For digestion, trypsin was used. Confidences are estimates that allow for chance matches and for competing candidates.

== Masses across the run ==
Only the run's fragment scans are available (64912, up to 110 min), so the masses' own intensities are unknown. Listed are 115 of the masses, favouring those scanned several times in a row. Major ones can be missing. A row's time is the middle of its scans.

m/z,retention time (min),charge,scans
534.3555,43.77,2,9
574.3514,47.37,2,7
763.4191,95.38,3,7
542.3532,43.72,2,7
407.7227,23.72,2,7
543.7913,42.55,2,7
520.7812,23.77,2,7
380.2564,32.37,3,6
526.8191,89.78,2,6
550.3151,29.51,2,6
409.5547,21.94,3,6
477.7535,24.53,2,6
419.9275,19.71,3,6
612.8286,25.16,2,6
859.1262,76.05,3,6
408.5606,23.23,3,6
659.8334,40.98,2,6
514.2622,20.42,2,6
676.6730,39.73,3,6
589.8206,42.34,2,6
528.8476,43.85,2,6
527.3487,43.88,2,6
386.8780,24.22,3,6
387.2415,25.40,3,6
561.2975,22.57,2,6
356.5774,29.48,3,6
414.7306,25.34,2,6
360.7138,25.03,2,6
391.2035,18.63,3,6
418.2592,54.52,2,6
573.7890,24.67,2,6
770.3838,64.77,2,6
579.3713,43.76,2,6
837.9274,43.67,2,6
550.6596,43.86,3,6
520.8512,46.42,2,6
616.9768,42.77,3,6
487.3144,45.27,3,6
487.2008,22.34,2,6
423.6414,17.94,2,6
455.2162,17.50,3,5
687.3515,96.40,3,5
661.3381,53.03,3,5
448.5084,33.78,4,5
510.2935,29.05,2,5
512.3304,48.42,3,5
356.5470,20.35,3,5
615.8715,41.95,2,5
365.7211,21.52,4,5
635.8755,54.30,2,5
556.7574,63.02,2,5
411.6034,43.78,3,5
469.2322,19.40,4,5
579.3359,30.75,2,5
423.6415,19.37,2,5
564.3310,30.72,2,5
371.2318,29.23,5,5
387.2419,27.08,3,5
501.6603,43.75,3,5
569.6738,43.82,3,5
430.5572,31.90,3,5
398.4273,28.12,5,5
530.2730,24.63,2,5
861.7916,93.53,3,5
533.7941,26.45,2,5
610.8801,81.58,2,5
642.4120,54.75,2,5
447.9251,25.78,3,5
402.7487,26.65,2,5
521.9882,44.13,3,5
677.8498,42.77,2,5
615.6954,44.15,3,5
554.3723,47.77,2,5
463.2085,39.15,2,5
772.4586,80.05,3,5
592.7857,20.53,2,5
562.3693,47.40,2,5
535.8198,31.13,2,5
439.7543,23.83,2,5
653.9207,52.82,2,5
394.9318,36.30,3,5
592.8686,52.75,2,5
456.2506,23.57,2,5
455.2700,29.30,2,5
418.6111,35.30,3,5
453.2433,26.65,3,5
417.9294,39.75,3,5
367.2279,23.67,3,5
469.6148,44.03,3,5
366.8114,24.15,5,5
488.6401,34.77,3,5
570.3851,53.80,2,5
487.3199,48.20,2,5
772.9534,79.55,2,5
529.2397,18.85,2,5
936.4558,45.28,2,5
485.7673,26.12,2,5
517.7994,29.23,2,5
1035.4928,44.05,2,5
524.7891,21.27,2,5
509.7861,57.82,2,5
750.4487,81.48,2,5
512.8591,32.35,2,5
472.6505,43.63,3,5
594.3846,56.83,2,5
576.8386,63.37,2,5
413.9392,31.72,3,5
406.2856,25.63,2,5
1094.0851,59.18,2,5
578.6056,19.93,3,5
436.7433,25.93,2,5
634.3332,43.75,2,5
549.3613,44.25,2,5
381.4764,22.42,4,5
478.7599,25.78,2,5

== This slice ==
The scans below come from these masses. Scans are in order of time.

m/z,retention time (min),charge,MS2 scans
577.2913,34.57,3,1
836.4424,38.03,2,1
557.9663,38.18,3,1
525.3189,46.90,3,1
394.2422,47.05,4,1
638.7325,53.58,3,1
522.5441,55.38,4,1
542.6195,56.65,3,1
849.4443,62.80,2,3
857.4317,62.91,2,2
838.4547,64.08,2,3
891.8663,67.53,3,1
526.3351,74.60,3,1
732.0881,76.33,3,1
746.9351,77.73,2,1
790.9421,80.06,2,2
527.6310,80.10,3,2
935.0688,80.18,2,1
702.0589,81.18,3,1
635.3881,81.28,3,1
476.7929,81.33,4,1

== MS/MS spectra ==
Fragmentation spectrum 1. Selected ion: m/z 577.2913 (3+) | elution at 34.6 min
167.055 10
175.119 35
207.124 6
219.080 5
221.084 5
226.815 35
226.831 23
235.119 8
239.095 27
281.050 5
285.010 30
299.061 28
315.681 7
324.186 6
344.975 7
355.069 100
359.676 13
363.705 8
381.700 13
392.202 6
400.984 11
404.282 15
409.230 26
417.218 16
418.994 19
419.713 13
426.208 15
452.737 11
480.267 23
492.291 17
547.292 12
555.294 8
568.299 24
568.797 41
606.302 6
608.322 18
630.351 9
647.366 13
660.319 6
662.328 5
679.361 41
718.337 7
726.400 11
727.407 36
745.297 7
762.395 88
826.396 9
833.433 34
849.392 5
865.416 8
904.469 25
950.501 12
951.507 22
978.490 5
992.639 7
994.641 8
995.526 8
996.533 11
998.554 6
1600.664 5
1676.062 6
Fragment assignments: y1 +R (175.119), y3 +PH (409.230), y4 +A (480.267), y5 +Q (608.322), y6 +A (679.361), y7 +M(ox) (826.396), b1 +(tmtpro)-V (404.282), b4 +GDA (647.366), b5 +D (762.395), b6 +A (833.433), b7 +A (904.469), y3-NH3 (392.202)
Peptide call: (tmtpro)-VGDADAAM(ox)AQAPHR 99%

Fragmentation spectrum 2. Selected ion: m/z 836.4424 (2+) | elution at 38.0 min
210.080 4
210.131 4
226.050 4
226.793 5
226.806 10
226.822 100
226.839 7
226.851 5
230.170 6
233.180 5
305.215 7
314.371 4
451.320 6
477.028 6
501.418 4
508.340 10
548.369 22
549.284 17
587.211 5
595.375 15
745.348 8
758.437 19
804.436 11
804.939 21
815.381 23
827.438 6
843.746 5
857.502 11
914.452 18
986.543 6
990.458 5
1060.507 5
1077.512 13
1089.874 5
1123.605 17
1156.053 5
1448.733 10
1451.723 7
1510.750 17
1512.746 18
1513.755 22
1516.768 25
Fragment assignments: y1 +K(tmtpro) (451.320), y2 +G (508.340), y3 +S (595.375), y4 +Y (758.437), y5 +V (857.502), y6 +E (986.543), y7 +H (1123.605), b2 +(tmtpro)-ED (549.284), b4 +HE (815.381), b5 +V (914.452), b6 +Y (1077.512), prec-H2O++ (827.438), tag ion (305.215)
Peptide call: (tmtpro)-EDHEVYSGK(tmtpro) 99%

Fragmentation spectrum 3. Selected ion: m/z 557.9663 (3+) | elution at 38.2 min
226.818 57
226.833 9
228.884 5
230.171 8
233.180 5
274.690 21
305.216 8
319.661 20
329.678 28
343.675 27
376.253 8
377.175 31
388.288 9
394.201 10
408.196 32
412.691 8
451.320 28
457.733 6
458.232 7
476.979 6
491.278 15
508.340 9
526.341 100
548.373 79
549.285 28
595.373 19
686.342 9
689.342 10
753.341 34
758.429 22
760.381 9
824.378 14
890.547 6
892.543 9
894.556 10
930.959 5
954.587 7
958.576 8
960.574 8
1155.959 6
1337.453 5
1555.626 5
The same neutral mass as scan 2, at another charge and at about the same time. Shared peaks include that scan's b2, y1, y2, y3 and y4.
Fragment assignments: y1 +K(tmtpro) (451.320), y2 +G (508.340), y3 +S (595.373), y4 +Y (758.429), b2 +(tmtpro)-ED (549.285), b3 +H (686.342), b3++ (343.675), b4++ +E (408.196), b5++ +V (457.733), tag ion (305.216)
Peptide call: (tmtpro)-EDHEVYSGK(tmtpro) 99%

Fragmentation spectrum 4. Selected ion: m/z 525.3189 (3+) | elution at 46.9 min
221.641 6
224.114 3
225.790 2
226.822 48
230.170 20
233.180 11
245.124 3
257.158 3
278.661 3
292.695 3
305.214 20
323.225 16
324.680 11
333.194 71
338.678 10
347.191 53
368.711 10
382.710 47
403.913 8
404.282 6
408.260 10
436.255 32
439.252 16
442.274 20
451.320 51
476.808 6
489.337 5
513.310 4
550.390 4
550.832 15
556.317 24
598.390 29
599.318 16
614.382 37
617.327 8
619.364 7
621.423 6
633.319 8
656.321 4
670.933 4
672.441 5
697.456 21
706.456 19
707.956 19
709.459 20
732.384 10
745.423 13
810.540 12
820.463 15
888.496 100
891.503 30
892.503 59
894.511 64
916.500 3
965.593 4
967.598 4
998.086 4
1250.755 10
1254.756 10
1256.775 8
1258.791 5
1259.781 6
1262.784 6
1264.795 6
Fragment assignments: y1 +K(tmtpro) (451.320), y2 +F (598.390), y3 +V (697.456), y4 +L (810.540), b1 +(tmtpro)-H (442.274), b1++ (221.641), b2 +N (556.317), b2++ (278.661), b3++ +H (347.191), b4++ +A (382.710), b5++ +L (439.252), b3-NH3++ (338.678), tag ion (305.214)
Peptide call: (tmtpro)-HNHALVFK(tmtpro) 99%

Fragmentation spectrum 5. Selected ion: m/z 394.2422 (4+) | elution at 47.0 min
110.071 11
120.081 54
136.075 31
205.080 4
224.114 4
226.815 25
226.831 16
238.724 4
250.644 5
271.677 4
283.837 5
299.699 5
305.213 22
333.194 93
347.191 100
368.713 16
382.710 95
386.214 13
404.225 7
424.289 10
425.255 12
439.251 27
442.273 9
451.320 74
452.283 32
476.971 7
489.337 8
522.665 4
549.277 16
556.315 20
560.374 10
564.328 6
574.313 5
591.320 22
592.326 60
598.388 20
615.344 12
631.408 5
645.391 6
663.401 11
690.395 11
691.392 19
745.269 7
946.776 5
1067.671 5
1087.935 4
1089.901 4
Same neutral mass as scan 4, in a different charge state and at about the same time. The peaks in common include scan 4's b1, b2, b3++, b4++, b5++, y1 and y2.
Fragment assignments: y1 +K(tmtpro) (451.320), y2 +F (598.388), y2++ (299.699), b1 +(tmtpro)-H (442.273), b2 +N (556.315), b3++ +H (347.191), b4++ +A (382.710), b5++ +L (439.251), Imm-H (110.071), Imm-F (120.081), tag ion (305.213)
Peptide call: (tmtpro)-HNHALVFK(tmtpro) 99%

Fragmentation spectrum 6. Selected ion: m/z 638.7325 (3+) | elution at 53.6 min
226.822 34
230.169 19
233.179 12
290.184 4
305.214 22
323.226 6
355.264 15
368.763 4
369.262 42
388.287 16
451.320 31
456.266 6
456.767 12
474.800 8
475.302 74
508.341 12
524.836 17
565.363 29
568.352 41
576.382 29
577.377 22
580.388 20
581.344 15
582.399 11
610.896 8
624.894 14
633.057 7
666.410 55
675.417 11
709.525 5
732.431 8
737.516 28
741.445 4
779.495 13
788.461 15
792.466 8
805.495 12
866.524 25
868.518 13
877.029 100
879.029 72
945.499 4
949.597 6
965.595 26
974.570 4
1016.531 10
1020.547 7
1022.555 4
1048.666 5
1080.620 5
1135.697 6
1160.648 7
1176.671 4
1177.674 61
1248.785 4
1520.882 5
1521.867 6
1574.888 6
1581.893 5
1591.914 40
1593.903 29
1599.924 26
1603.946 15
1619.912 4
Fragment assignments: y1 +K(tmtpro) (451.320), y2 +N (565.363), y3 +T (666.410), y4 +I (779.495), y5 +S (866.524), y6 +V (965.595), y7 +D (1080.620), y8 +P (1177.674), b1 +(tmtpro)-K(tmtpro) (737.516), b1++ (369.262), b3 +PD (949.597), b3++ (475.302), b4 +V (1048.666), b4++ (524.836), b5 +S (1135.697), b5++ (568.352), b6 +I (1248.785), b6++ (624.894), b7++ +T (675.417), y8-NH3 (1160.648), a1 (709.525), prec-NH3+++ (633.057), tag ion (305.214)
Peptide call: (tmtpro)-K(tmtpro)PDVSITNK(tmtpro) 99%

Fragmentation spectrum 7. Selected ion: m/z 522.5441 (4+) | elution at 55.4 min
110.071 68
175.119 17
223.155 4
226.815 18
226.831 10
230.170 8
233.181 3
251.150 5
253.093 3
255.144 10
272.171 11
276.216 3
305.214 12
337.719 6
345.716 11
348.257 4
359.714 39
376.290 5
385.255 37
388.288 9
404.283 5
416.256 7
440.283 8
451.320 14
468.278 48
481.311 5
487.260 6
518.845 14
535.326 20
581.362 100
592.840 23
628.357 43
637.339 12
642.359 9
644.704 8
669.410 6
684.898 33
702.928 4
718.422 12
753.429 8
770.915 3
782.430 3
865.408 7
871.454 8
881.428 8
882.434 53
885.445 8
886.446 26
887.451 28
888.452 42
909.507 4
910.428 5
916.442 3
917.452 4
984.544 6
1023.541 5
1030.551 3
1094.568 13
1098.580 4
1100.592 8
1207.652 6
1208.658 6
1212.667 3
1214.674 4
Fragment assignments: -
Peptide call: no reliable match

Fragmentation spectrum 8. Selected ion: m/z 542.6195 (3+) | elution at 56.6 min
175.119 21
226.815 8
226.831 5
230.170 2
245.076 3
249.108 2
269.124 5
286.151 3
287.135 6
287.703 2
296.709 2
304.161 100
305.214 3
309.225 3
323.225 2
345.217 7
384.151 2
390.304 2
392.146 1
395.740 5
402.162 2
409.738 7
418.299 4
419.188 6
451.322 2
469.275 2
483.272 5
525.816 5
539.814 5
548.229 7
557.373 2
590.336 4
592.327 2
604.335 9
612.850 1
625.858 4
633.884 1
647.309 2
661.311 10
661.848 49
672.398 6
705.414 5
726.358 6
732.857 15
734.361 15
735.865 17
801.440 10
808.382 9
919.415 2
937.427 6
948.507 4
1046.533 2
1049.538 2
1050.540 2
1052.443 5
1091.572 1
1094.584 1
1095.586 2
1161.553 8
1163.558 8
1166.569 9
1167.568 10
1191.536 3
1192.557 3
Fragment assignments: y1 +R (175.119), y2 +E (304.161), y3 +D (419.188), y4 +E (548.229), y5 +L (661.311), y6 +F (808.382), y7 +E (937.427), y8 +D (1052.443), b1 +(tmtpro)-L (418.299), b2++ +R (287.703), b3++ +D (345.217), b4++ +E (409.738), b5++ +F (483.272), b6++ +L (539.814), b7++ +E (604.335), b8++ +D (661.848), y2-H2O (286.151), y2-NH3 (287.135), y3-NH3 (402.162), y7-H2O (919.415), y9-NH3 (1191.536), b2-NH3 (557.373), b3-NH3 (672.398), b4-NH3 (801.440), b5-NH3 (948.507), a1 (390.304), internal DE (245.076), internal DEF (392.146), tag ion (305.214)
Peptide call: (tmtpro)-LRDEFLEDER 99%

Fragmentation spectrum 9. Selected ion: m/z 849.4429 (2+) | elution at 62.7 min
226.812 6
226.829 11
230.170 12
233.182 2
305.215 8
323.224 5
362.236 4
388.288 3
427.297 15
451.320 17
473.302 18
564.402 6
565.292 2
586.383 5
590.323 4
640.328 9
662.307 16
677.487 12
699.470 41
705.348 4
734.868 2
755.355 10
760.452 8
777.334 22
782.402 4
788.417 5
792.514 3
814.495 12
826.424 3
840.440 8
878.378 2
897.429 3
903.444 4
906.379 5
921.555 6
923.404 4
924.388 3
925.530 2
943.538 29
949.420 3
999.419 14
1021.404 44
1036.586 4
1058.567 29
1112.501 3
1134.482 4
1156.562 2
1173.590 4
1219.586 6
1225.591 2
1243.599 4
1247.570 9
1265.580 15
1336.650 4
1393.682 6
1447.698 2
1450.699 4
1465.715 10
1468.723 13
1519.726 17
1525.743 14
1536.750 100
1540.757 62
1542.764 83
Fragment assignments: y1 +K(tmtpro) (451.320), y2 +L (564.402), y3 +I (677.487), y4 +D (792.514), y5 +E(na) (943.538), y6 +D (1058.567), y7 +D (1173.590), y8 +Y (1336.650), b1 +(tmtpro)-G (362.236), b3 +YD (640.328), b4 +D (755.355), b5 +E(na) (906.379), b6 +D (1021.404), b7 +I (1134.482), b8 +L (1247.570), y5-H2O (925.530), y7-NH3 (1156.562), a5 (878.378), prec-H2O++ (840.440), tag ion (305.215)
Peptide call: (tmtpro)-GYDDEDILK(tmtpro) with a sodium ion in place of a proton (+21.982 Da); the site is not settled 90%

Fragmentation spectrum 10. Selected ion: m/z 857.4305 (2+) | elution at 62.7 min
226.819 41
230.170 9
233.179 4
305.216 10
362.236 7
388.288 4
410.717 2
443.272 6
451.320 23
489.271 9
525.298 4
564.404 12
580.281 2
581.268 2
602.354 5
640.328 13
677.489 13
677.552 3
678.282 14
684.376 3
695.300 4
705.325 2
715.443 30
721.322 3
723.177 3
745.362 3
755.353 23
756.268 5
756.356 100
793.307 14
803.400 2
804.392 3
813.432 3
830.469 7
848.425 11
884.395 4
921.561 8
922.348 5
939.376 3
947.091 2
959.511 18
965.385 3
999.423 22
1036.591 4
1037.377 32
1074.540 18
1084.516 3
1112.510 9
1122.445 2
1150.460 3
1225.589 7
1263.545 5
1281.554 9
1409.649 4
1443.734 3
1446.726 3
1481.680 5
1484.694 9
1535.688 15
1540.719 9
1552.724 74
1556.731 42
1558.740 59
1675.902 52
Relative to scan 9, this peptide measures about 15.98 Da heavier. Recurring here: scan 9's b1, b3, b4, y1, y2 and y3. Moved by the same mass: scan 9's b6 to 1037.377, b7 to 1150.460, b8 to 1263.545, y5 to 959.511, y6 to 1074.540.
Fragment assignments: y1 +K(tmtpro) (451.320), y2 +L (564.404), y3 +I (677.489), y4 +D(ca) (830.469), y5 +E (959.511), y6 +D (1074.540), b1 +(tmtpro)-G (362.236), b2 +Y (525.298), b3 +D (640.328), b4 +D (755.353), b5 +E (884.395), b6 +D(ca) (1037.377), b7 +I (1150.460), b8 +L (1263.545), y4-NH3 (813.432), prec-H2O++ (848.425), tag ion (305.216)
Peptide call: (tmtpro)-GYDDEDILK(tmtpro) with a calcium ion in place of two protons (+37.947 Da) (unlocalised) 90%

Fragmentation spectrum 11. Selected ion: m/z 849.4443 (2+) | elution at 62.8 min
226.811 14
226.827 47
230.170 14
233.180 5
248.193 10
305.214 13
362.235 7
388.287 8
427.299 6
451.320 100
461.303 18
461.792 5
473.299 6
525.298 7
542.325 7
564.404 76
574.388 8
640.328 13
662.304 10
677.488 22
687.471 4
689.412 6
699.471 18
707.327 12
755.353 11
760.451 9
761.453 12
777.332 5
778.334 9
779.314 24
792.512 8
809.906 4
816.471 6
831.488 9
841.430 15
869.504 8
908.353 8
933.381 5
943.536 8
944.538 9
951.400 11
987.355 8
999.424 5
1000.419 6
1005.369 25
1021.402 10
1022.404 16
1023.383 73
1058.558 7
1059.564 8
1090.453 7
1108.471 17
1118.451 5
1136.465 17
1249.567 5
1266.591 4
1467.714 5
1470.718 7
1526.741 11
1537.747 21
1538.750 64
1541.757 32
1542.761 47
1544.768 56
Same precursor as scan 9 and at about the same time. The peaks in common include scan 9's b4, b6, y1, y2, y3, y4, y5 and y6.
Fragment assignments: y1 +K(tmtpro) (451.320), y2 +L (564.404), y3 +I (677.488), y4 +D (792.512), y5 +E(na) (943.536), y6 +D (1058.558), b1 +(tmtpro)-G (362.235), b2 +Y (525.298), b3 +D (640.328), b4 +D (755.353), b6 +E(na)D (1021.402), tag ion (305.214), y5 M+1 (944.538), y6 M+1 (1059.564)
Peptide call: (tmtpro)-GYDDEDILK(tmtpro) and a sodium ion in place of a proton (+21.982 Da), position not fixed by the fragments 90%

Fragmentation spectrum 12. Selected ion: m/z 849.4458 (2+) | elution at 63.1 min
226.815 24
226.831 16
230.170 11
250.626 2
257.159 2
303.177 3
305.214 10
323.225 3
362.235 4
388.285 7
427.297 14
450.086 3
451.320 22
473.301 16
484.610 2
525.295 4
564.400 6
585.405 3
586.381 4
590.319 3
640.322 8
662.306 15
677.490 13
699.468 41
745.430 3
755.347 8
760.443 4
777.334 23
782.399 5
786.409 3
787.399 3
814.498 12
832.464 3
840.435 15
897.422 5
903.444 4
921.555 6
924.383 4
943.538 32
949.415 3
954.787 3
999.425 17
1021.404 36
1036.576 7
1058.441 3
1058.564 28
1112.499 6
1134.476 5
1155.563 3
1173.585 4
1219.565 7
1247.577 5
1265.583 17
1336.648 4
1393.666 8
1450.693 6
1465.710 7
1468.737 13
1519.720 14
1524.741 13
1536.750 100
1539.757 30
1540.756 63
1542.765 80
Same precursor as scan 11 and at about the same time. A modification may sit on another residue here, which would move the fragments between the two sites. Shared peaks include that scan's b3, b4, b6, y1, y2, y3, y5 and y6.
Fragment assignments: y1 +K(tmtpro) (451.320), y2 +L (564.400), y3 +I (677.490), y4 +D(na) (814.498), y5 +E (943.538), y6 +D (1058.564), y7 +D (1173.585), y8 +Y (1336.648), b1 +(tmtpro)-G (362.235), b2 +Y (525.295), b3 +D (640.322), b4 +D (755.347), b6 +ED(na) (1021.404), b7 +I (1134.476), b8 +L (1247.577), y7-H2O (1155.563), prec-H2O++ (840.435), tag ion (305.214)
Peptide call: (tmtpro)-GYDDEDILK(tmtpro), carrying a sodium ion in place of a proton (+21.982 Da) at an undetermined site 90%

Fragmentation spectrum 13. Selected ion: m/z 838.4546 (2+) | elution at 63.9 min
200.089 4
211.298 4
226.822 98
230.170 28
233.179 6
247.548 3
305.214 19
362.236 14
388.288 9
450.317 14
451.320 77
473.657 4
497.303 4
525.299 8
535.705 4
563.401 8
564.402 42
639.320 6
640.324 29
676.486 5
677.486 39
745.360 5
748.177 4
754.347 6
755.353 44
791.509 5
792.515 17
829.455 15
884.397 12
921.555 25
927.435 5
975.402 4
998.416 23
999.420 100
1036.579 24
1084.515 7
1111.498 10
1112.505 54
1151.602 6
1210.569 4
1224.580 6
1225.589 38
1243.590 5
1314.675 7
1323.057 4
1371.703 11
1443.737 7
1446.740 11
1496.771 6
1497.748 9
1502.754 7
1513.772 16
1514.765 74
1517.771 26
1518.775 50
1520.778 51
Compared with scan 9, the neutral mass is about 21.98 Da lighter. Shared peaks include scan 9's b1, b3, b4, y1, y2, y3 and y4. Moved by the same mass: scan 9's b5 to 884.397, b6 to 999.420, b7 to 1112.505, b8 to 1225.589, y5 to 921.555.
Fragment assignments: y1 +K(tmtpro) (451.320), y2 +L (564.402), y3 +I (677.486), y4 +D (792.515), y5 +E (921.555), y6 +D (1036.579), y7 +D (1151.602), y8 +Y (1314.675), b1 +(tmtpro)-G (362.236), b2 +Y (525.299), b3 +D (640.324), b4 +D (755.353), b5 +E (884.397), b6 +D (999.420), b7 +I (1112.505), b8 +L (1225.589), a2 (497.303), a7 (1084.515), prec-H2O++ (829.455), tag ion (305.214)
Peptide call: (tmtpro)-GYDDEDILK(tmtpro) 99%

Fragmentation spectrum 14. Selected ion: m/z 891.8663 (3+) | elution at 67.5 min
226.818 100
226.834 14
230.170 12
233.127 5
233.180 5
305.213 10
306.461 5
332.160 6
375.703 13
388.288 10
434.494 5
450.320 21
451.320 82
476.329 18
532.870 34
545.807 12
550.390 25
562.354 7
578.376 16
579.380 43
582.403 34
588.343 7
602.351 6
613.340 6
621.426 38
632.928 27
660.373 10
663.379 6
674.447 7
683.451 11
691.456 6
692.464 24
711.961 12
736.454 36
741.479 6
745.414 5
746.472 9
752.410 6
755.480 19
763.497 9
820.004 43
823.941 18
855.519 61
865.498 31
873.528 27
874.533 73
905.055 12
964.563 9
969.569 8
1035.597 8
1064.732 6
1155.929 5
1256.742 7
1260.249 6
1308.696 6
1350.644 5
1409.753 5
Fragment assignments: y1 +K(tmtpro) (451.320), y2 +V (550.390), y3 +A (621.426), y4 +N(deam) (736.454), y5 +E (865.498), y6 +V (964.563), y7 +A (1035.597), y10 +GSE (1308.696), y11 +T (1409.753), b3++ +(tmtpro)-K(tmtpro)TL (476.329), b4 +L (1064.732), b4++ (532.870), b5++ +V (582.403), b6++ +T (632.928), b7++ +T (683.451), b8++ +G (711.961), b9++ +S (755.480), b10++ +E (820.004), b11++ +A (855.519), b12++ +V (905.055), b13++ +E (969.569), b7-H2O++ (674.447), b9-H2O++ (746.472), tag ion (305.213)
Peptide call: (tmtpro)-K(tmtpro)TLLVTTGSEAVEN(deam)AVK(tmtpro) 99%

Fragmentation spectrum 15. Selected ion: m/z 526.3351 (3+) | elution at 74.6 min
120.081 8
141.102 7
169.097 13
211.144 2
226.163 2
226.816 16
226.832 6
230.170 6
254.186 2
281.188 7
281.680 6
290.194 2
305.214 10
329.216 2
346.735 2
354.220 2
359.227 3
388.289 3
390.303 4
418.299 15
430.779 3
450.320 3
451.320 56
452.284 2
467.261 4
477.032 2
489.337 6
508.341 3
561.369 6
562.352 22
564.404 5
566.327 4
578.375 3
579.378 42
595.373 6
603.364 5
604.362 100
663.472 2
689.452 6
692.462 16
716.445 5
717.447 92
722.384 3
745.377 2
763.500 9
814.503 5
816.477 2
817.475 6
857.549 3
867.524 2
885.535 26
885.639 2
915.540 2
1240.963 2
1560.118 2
Fragment assignments: y1 +K(tmtpro) (451.320), y1++ (226.163), y2 +Q (579.378), y2++ (290.194), y3 +I (692.462), y3++ (346.735), y4 +A (763.500), y5++ +P (430.779), b1 +(tmtpro)-L (418.299), b2 +A (489.337), b3 +D (604.362), b4 +L (717.447), b5 +P (814.503), b6 +A (885.535), y2-H2O (561.369), y2-NH3 (562.352), y2-NH3++ (281.680), b6-H2O (867.524), a1 (390.303), a4 (689.452), internal PA-CO (141.102), internal PA (169.097), internal LP (211.144), tag ion (305.214)
Peptide call: (tmtpro)-LADLPAIQK(tmtpro) 99%

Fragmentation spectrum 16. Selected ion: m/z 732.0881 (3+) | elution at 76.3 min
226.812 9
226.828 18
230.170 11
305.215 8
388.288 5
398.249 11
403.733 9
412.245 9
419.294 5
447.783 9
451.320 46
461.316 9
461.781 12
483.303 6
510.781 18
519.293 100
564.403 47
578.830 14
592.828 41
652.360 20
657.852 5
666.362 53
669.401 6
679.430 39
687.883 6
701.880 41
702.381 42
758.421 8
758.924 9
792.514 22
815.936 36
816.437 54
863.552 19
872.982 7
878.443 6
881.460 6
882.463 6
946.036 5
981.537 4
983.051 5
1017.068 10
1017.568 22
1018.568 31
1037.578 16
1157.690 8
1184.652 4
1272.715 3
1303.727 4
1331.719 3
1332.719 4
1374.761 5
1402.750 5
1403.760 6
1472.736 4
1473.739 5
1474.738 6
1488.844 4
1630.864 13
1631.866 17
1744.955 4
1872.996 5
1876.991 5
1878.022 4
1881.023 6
Fragment assignments: y1 +K(tmtpro) (451.320), y2 +L (564.403), y3 +D (679.430), y4 +L (792.514), y5 +A (863.552), y7 +FF (1157.690), y8 +D (1272.715), b1 +(tmtpro)-R (461.316), b4++ +PQH (412.245), b5++ +V (461.781), b6 +D (1037.578), b6++ (519.293), b7 +F (1184.652), b7++ (592.828), b8 +F (1331.719), b8++ (666.362), b9 +A (1402.750), b9++ (701.880), b10++ +L (758.421), b11 +D (1630.864), b11++ (815.936), b3-NH3 (669.401), b4-NH3++ (403.733), b6-NH3++ (510.781), b8-NH3++ (657.852), a8 (1303.727), a9 (1374.761), tag ion (305.215), b9++ M+1 (702.381), b10++ M+1 (758.924), b11++ M+1 (816.437), b8 M+1 (1332.719), b9 M+1 (1403.760), b11 M+1 (1631.866)
Peptide call: (tmtpro)-RPQHVDFFALDLK(tmtpro) 90%

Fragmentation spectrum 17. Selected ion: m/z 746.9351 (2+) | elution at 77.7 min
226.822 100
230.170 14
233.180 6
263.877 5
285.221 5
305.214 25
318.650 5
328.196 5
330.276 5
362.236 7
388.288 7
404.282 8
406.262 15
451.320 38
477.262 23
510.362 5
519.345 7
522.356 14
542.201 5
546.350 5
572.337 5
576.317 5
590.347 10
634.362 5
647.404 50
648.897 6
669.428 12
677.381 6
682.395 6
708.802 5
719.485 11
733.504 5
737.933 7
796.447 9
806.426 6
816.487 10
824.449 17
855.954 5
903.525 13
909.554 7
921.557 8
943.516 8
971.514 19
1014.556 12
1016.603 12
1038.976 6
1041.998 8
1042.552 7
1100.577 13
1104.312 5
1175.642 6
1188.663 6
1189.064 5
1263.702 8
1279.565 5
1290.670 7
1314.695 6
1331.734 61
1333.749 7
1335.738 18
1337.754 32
Fragment assignments: y1 +K(tmtpro) (451.320), y2 +A (522.356), y3 +F (669.428), y4 +F (816.487), y5 +S (903.525), y6 +L (1016.603), b1 +(tmtpro)-G (362.236), b2 +D (477.262), b3 +L (590.347), b4 +S (677.381), b5 +F (824.449), b6 +F (971.514), b7 +A (1042.552), b3-H2O (572.337), a5 (796.447), a6 (943.516), a7 (1014.556), prec-H2O++ (737.933), tag ion (305.214)
Peptide call: (tmtpro)-GDLSFFAK(tmtpro) 99%

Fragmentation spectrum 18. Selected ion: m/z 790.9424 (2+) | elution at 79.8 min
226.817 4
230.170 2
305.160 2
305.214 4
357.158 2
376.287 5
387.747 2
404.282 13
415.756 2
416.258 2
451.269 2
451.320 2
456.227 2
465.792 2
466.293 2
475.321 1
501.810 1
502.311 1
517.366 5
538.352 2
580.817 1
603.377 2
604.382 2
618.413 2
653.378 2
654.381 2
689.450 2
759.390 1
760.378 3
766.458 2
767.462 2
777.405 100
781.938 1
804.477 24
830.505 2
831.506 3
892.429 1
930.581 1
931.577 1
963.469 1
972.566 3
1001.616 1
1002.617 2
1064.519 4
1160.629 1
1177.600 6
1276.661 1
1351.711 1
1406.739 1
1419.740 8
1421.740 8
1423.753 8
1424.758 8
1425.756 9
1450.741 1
Fragment assignments: y7 (777.405), y8 +D (892.429), y9 +A (963.469), y10 +T (1064.519), y11 +L (1177.600), b1 +(tmtpro)-V (404.282), b2 +L (517.366), b3 +T (618.413), b4 +A (689.450), b5 +D (804.477), b7 +PA (972.566), b9 +MG (1160.629), y2-NH3 (305.160), y7-NH3 (760.378), a1 (376.287), prec-H2O++ (781.938), internal PAMG (357.158), internal PAMGV (456.227), tag ion (305.214)
Peptide call: (tmtpro)-VLTADPAMGVFR 99%

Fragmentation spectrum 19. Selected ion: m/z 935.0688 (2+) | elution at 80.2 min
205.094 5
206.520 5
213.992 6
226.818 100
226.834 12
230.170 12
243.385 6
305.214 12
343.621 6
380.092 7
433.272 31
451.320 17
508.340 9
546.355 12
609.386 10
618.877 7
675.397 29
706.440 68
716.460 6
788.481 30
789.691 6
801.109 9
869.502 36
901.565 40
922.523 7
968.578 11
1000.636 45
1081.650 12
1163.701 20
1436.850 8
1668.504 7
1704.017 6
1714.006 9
Fragment assignments: y1 +K(tmtpro) (451.320), y2 +G (508.340), y3 +T (609.386), y4 +P (706.440), y5 +Y (869.502), y6 +V (968.578), y7 +L (1081.650), y10 +IEI (1436.850), b1 +(tmtpro)-Q (433.272), b2 +I (546.355), b3 +E (675.397), b4 +I (788.481), b5 +L (901.565), b6 +V (1000.636), b7 +Y (1163.701), tag ion (305.214)
Peptide call: (tmtpro)-QIEILVYPTGK(tmtpro) 99%

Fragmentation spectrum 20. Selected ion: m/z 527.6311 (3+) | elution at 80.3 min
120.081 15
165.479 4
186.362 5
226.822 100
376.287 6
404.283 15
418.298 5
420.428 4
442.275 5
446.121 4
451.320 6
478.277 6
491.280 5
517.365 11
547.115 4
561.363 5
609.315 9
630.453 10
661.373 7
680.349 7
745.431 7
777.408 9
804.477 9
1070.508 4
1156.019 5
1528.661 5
Same neutral mass as scan 18, at another charge and at about the same time. The peaks in common include that scan's b1, b2, b5 and y7.
Fragment assignments: y4 (478.277), y5 +M (609.315), y6 +A (680.349), y7 +P (777.408), b1 +(tmtpro)-V (404.283), b2 +L (517.365), b5 +TAD (804.477), a1 (376.287), Imm-F (120.081)
Peptide call: (tmtpro)-VLTADPAMGVFR 99%

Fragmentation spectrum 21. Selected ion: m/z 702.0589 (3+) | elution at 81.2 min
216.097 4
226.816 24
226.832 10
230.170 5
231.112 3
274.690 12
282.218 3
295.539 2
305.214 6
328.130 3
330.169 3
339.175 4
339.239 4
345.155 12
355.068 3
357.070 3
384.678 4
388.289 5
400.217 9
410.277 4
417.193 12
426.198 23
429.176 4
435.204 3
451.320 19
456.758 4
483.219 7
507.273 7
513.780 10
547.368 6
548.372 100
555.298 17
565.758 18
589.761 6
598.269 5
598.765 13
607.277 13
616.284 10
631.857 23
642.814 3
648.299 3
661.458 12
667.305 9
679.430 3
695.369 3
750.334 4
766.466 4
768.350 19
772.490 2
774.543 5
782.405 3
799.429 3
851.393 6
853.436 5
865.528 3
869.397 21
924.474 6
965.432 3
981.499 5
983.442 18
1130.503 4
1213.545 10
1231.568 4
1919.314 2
Fragment assignments: y1 +K(tmtpro) (451.320), y2 +P (548.372), y2++ (274.690), y3 +L (661.458), y4 +L (774.543), b2 +(tmtpro)-SD (507.273), b3 +C(cam) (667.305), b4 +T (768.350), b5 +T (869.397), b6 +N (983.442), b7 +F (1130.503), b8 +T (1231.568), b4-H2O (750.334), b5-H2O (851.393), b6-H2O (965.432), b8-H2O (1213.545), internal TN (216.097), tag ion (305.214)
Peptide call: (tmtpro)-SDC(cam)TTNFTVLLPK(tmtpro) 99%

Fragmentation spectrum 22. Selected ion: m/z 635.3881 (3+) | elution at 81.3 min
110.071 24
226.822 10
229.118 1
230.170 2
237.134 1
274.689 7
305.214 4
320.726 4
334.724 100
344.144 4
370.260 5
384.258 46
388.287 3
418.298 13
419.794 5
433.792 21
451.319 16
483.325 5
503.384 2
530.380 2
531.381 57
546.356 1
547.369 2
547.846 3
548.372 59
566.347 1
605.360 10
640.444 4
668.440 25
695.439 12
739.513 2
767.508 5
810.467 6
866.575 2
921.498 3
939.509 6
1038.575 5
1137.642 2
Fragment assignments: y1 +K(tmtpro) (451.319), y2 +P (548.372), y2++ (274.689), y3 +F (695.439), y4 +D (810.467), y5 +E (939.509), y6 +V (1038.575), y7 +V (1137.642), b1 +(tmtpro)-I (418.298), b2 +I (531.381), b3 +H (668.440), b3++ (334.724), b4 +V (767.508), b4++ (384.258), b5 +V (866.575), b5++ (433.792), b6++ +V (483.325), b7++ +E (547.846), b8++ +D (605.360), y5-H2O (921.498), a2 (503.384), a3 (640.444), a4 (739.513), internal VE (229.118), internal HV (237.134), internal VED (344.144), Imm-H (110.071), tag ion (305.214)
Peptide call: (tmtpro)-IIHVVVEDFPK(tmtpro) 99%

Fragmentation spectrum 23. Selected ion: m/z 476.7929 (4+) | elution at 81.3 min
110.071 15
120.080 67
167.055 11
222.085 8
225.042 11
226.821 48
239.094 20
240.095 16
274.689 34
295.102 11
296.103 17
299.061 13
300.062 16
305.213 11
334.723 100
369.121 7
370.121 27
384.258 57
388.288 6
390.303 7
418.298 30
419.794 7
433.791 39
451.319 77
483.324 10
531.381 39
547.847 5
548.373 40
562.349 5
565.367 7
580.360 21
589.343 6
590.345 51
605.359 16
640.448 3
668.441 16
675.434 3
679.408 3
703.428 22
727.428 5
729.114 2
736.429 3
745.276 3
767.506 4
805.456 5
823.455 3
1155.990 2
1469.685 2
Same neutral mass as scan 22, at another charge and at about the same time. The peaks in common include scan 22's b4++, b5++, b6++, b7++, b8++, y1, y2 and y2++.
Fragment assignments: y1 +K(tmtpro) (451.319), y2 +P (548.373), y2++ (274.689), b1 +(tmtpro)-I (418.298), b2 +I (531.381), b3 +H (668.441), b3++ (334.723), b4 +V (767.506), b4++ (384.258), b5++ +V (433.791), b6++ +V (483.324), b7++ +E (547.847), b8++ +D (605.359), a1 (390.303), a3 (640.448), Imm-H (110.071), Imm-F (120.080), tag ion (305.213)
Peptide call: (tmtpro)-IIHVVVEDFPK(tmtpro) 99%

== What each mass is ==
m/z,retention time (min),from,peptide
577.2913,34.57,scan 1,(tmtpro)-VGDADAAM(ox)AQAPHR
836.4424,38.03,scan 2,(tmtpro)-EDHEVYSGK(tmtpro)
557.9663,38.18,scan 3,(tmtpro)-EDHEVYSGK(tmtpro)
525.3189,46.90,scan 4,(tmtpro)-HNHALVFK(tmtpro)
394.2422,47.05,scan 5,(tmtpro)-HNHALVFK(tmtpro)
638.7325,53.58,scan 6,(tmtpro)-K(tmtpro)PDVSITNK(tmtpro)
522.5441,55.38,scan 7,not assigned
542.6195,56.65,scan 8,(tmtpro)-LRDEFLEDER
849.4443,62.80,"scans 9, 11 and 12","(tmtpro)-GYDDEDILK(tmtpro), carrying a sodium ion in place of a proton (+21.982 Da) at an undetermined site"
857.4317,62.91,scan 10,"(tmtpro)-GYDDEDILK(tmtpro) and a calcium ion in place of two protons (+37.947 Da), position not fixed by the fragments"
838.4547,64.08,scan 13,(tmtpro)-GYDDEDILK(tmtpro)
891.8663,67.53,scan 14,(tmtpro)-K(tmtpro)TLLVTTGSEAVEN(deam)AVK(tmtpro)
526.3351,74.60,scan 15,(tmtpro)-LADLPAIQK(tmtpro)
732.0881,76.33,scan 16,(tmtpro)-RPQHVDFFALDLK(tmtpro)
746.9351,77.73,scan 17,(tmtpro)-GDLSFFAK(tmtpro)
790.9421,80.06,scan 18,(tmtpro)-VLTADPAMGVFR
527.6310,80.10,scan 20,(tmtpro)-VLTADPAMGVFR
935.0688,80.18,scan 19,(tmtpro)-QIEILVYPTGK(tmtpro)
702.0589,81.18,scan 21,(tmtpro)-SDC(cam)TTNFTVLLPK(tmtpro)
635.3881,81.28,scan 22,(tmtpro)-IIHVVVEDFPK(tmtpro)
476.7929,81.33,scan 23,(tmtpro)-IIHVVVEDFPK(tmtpro)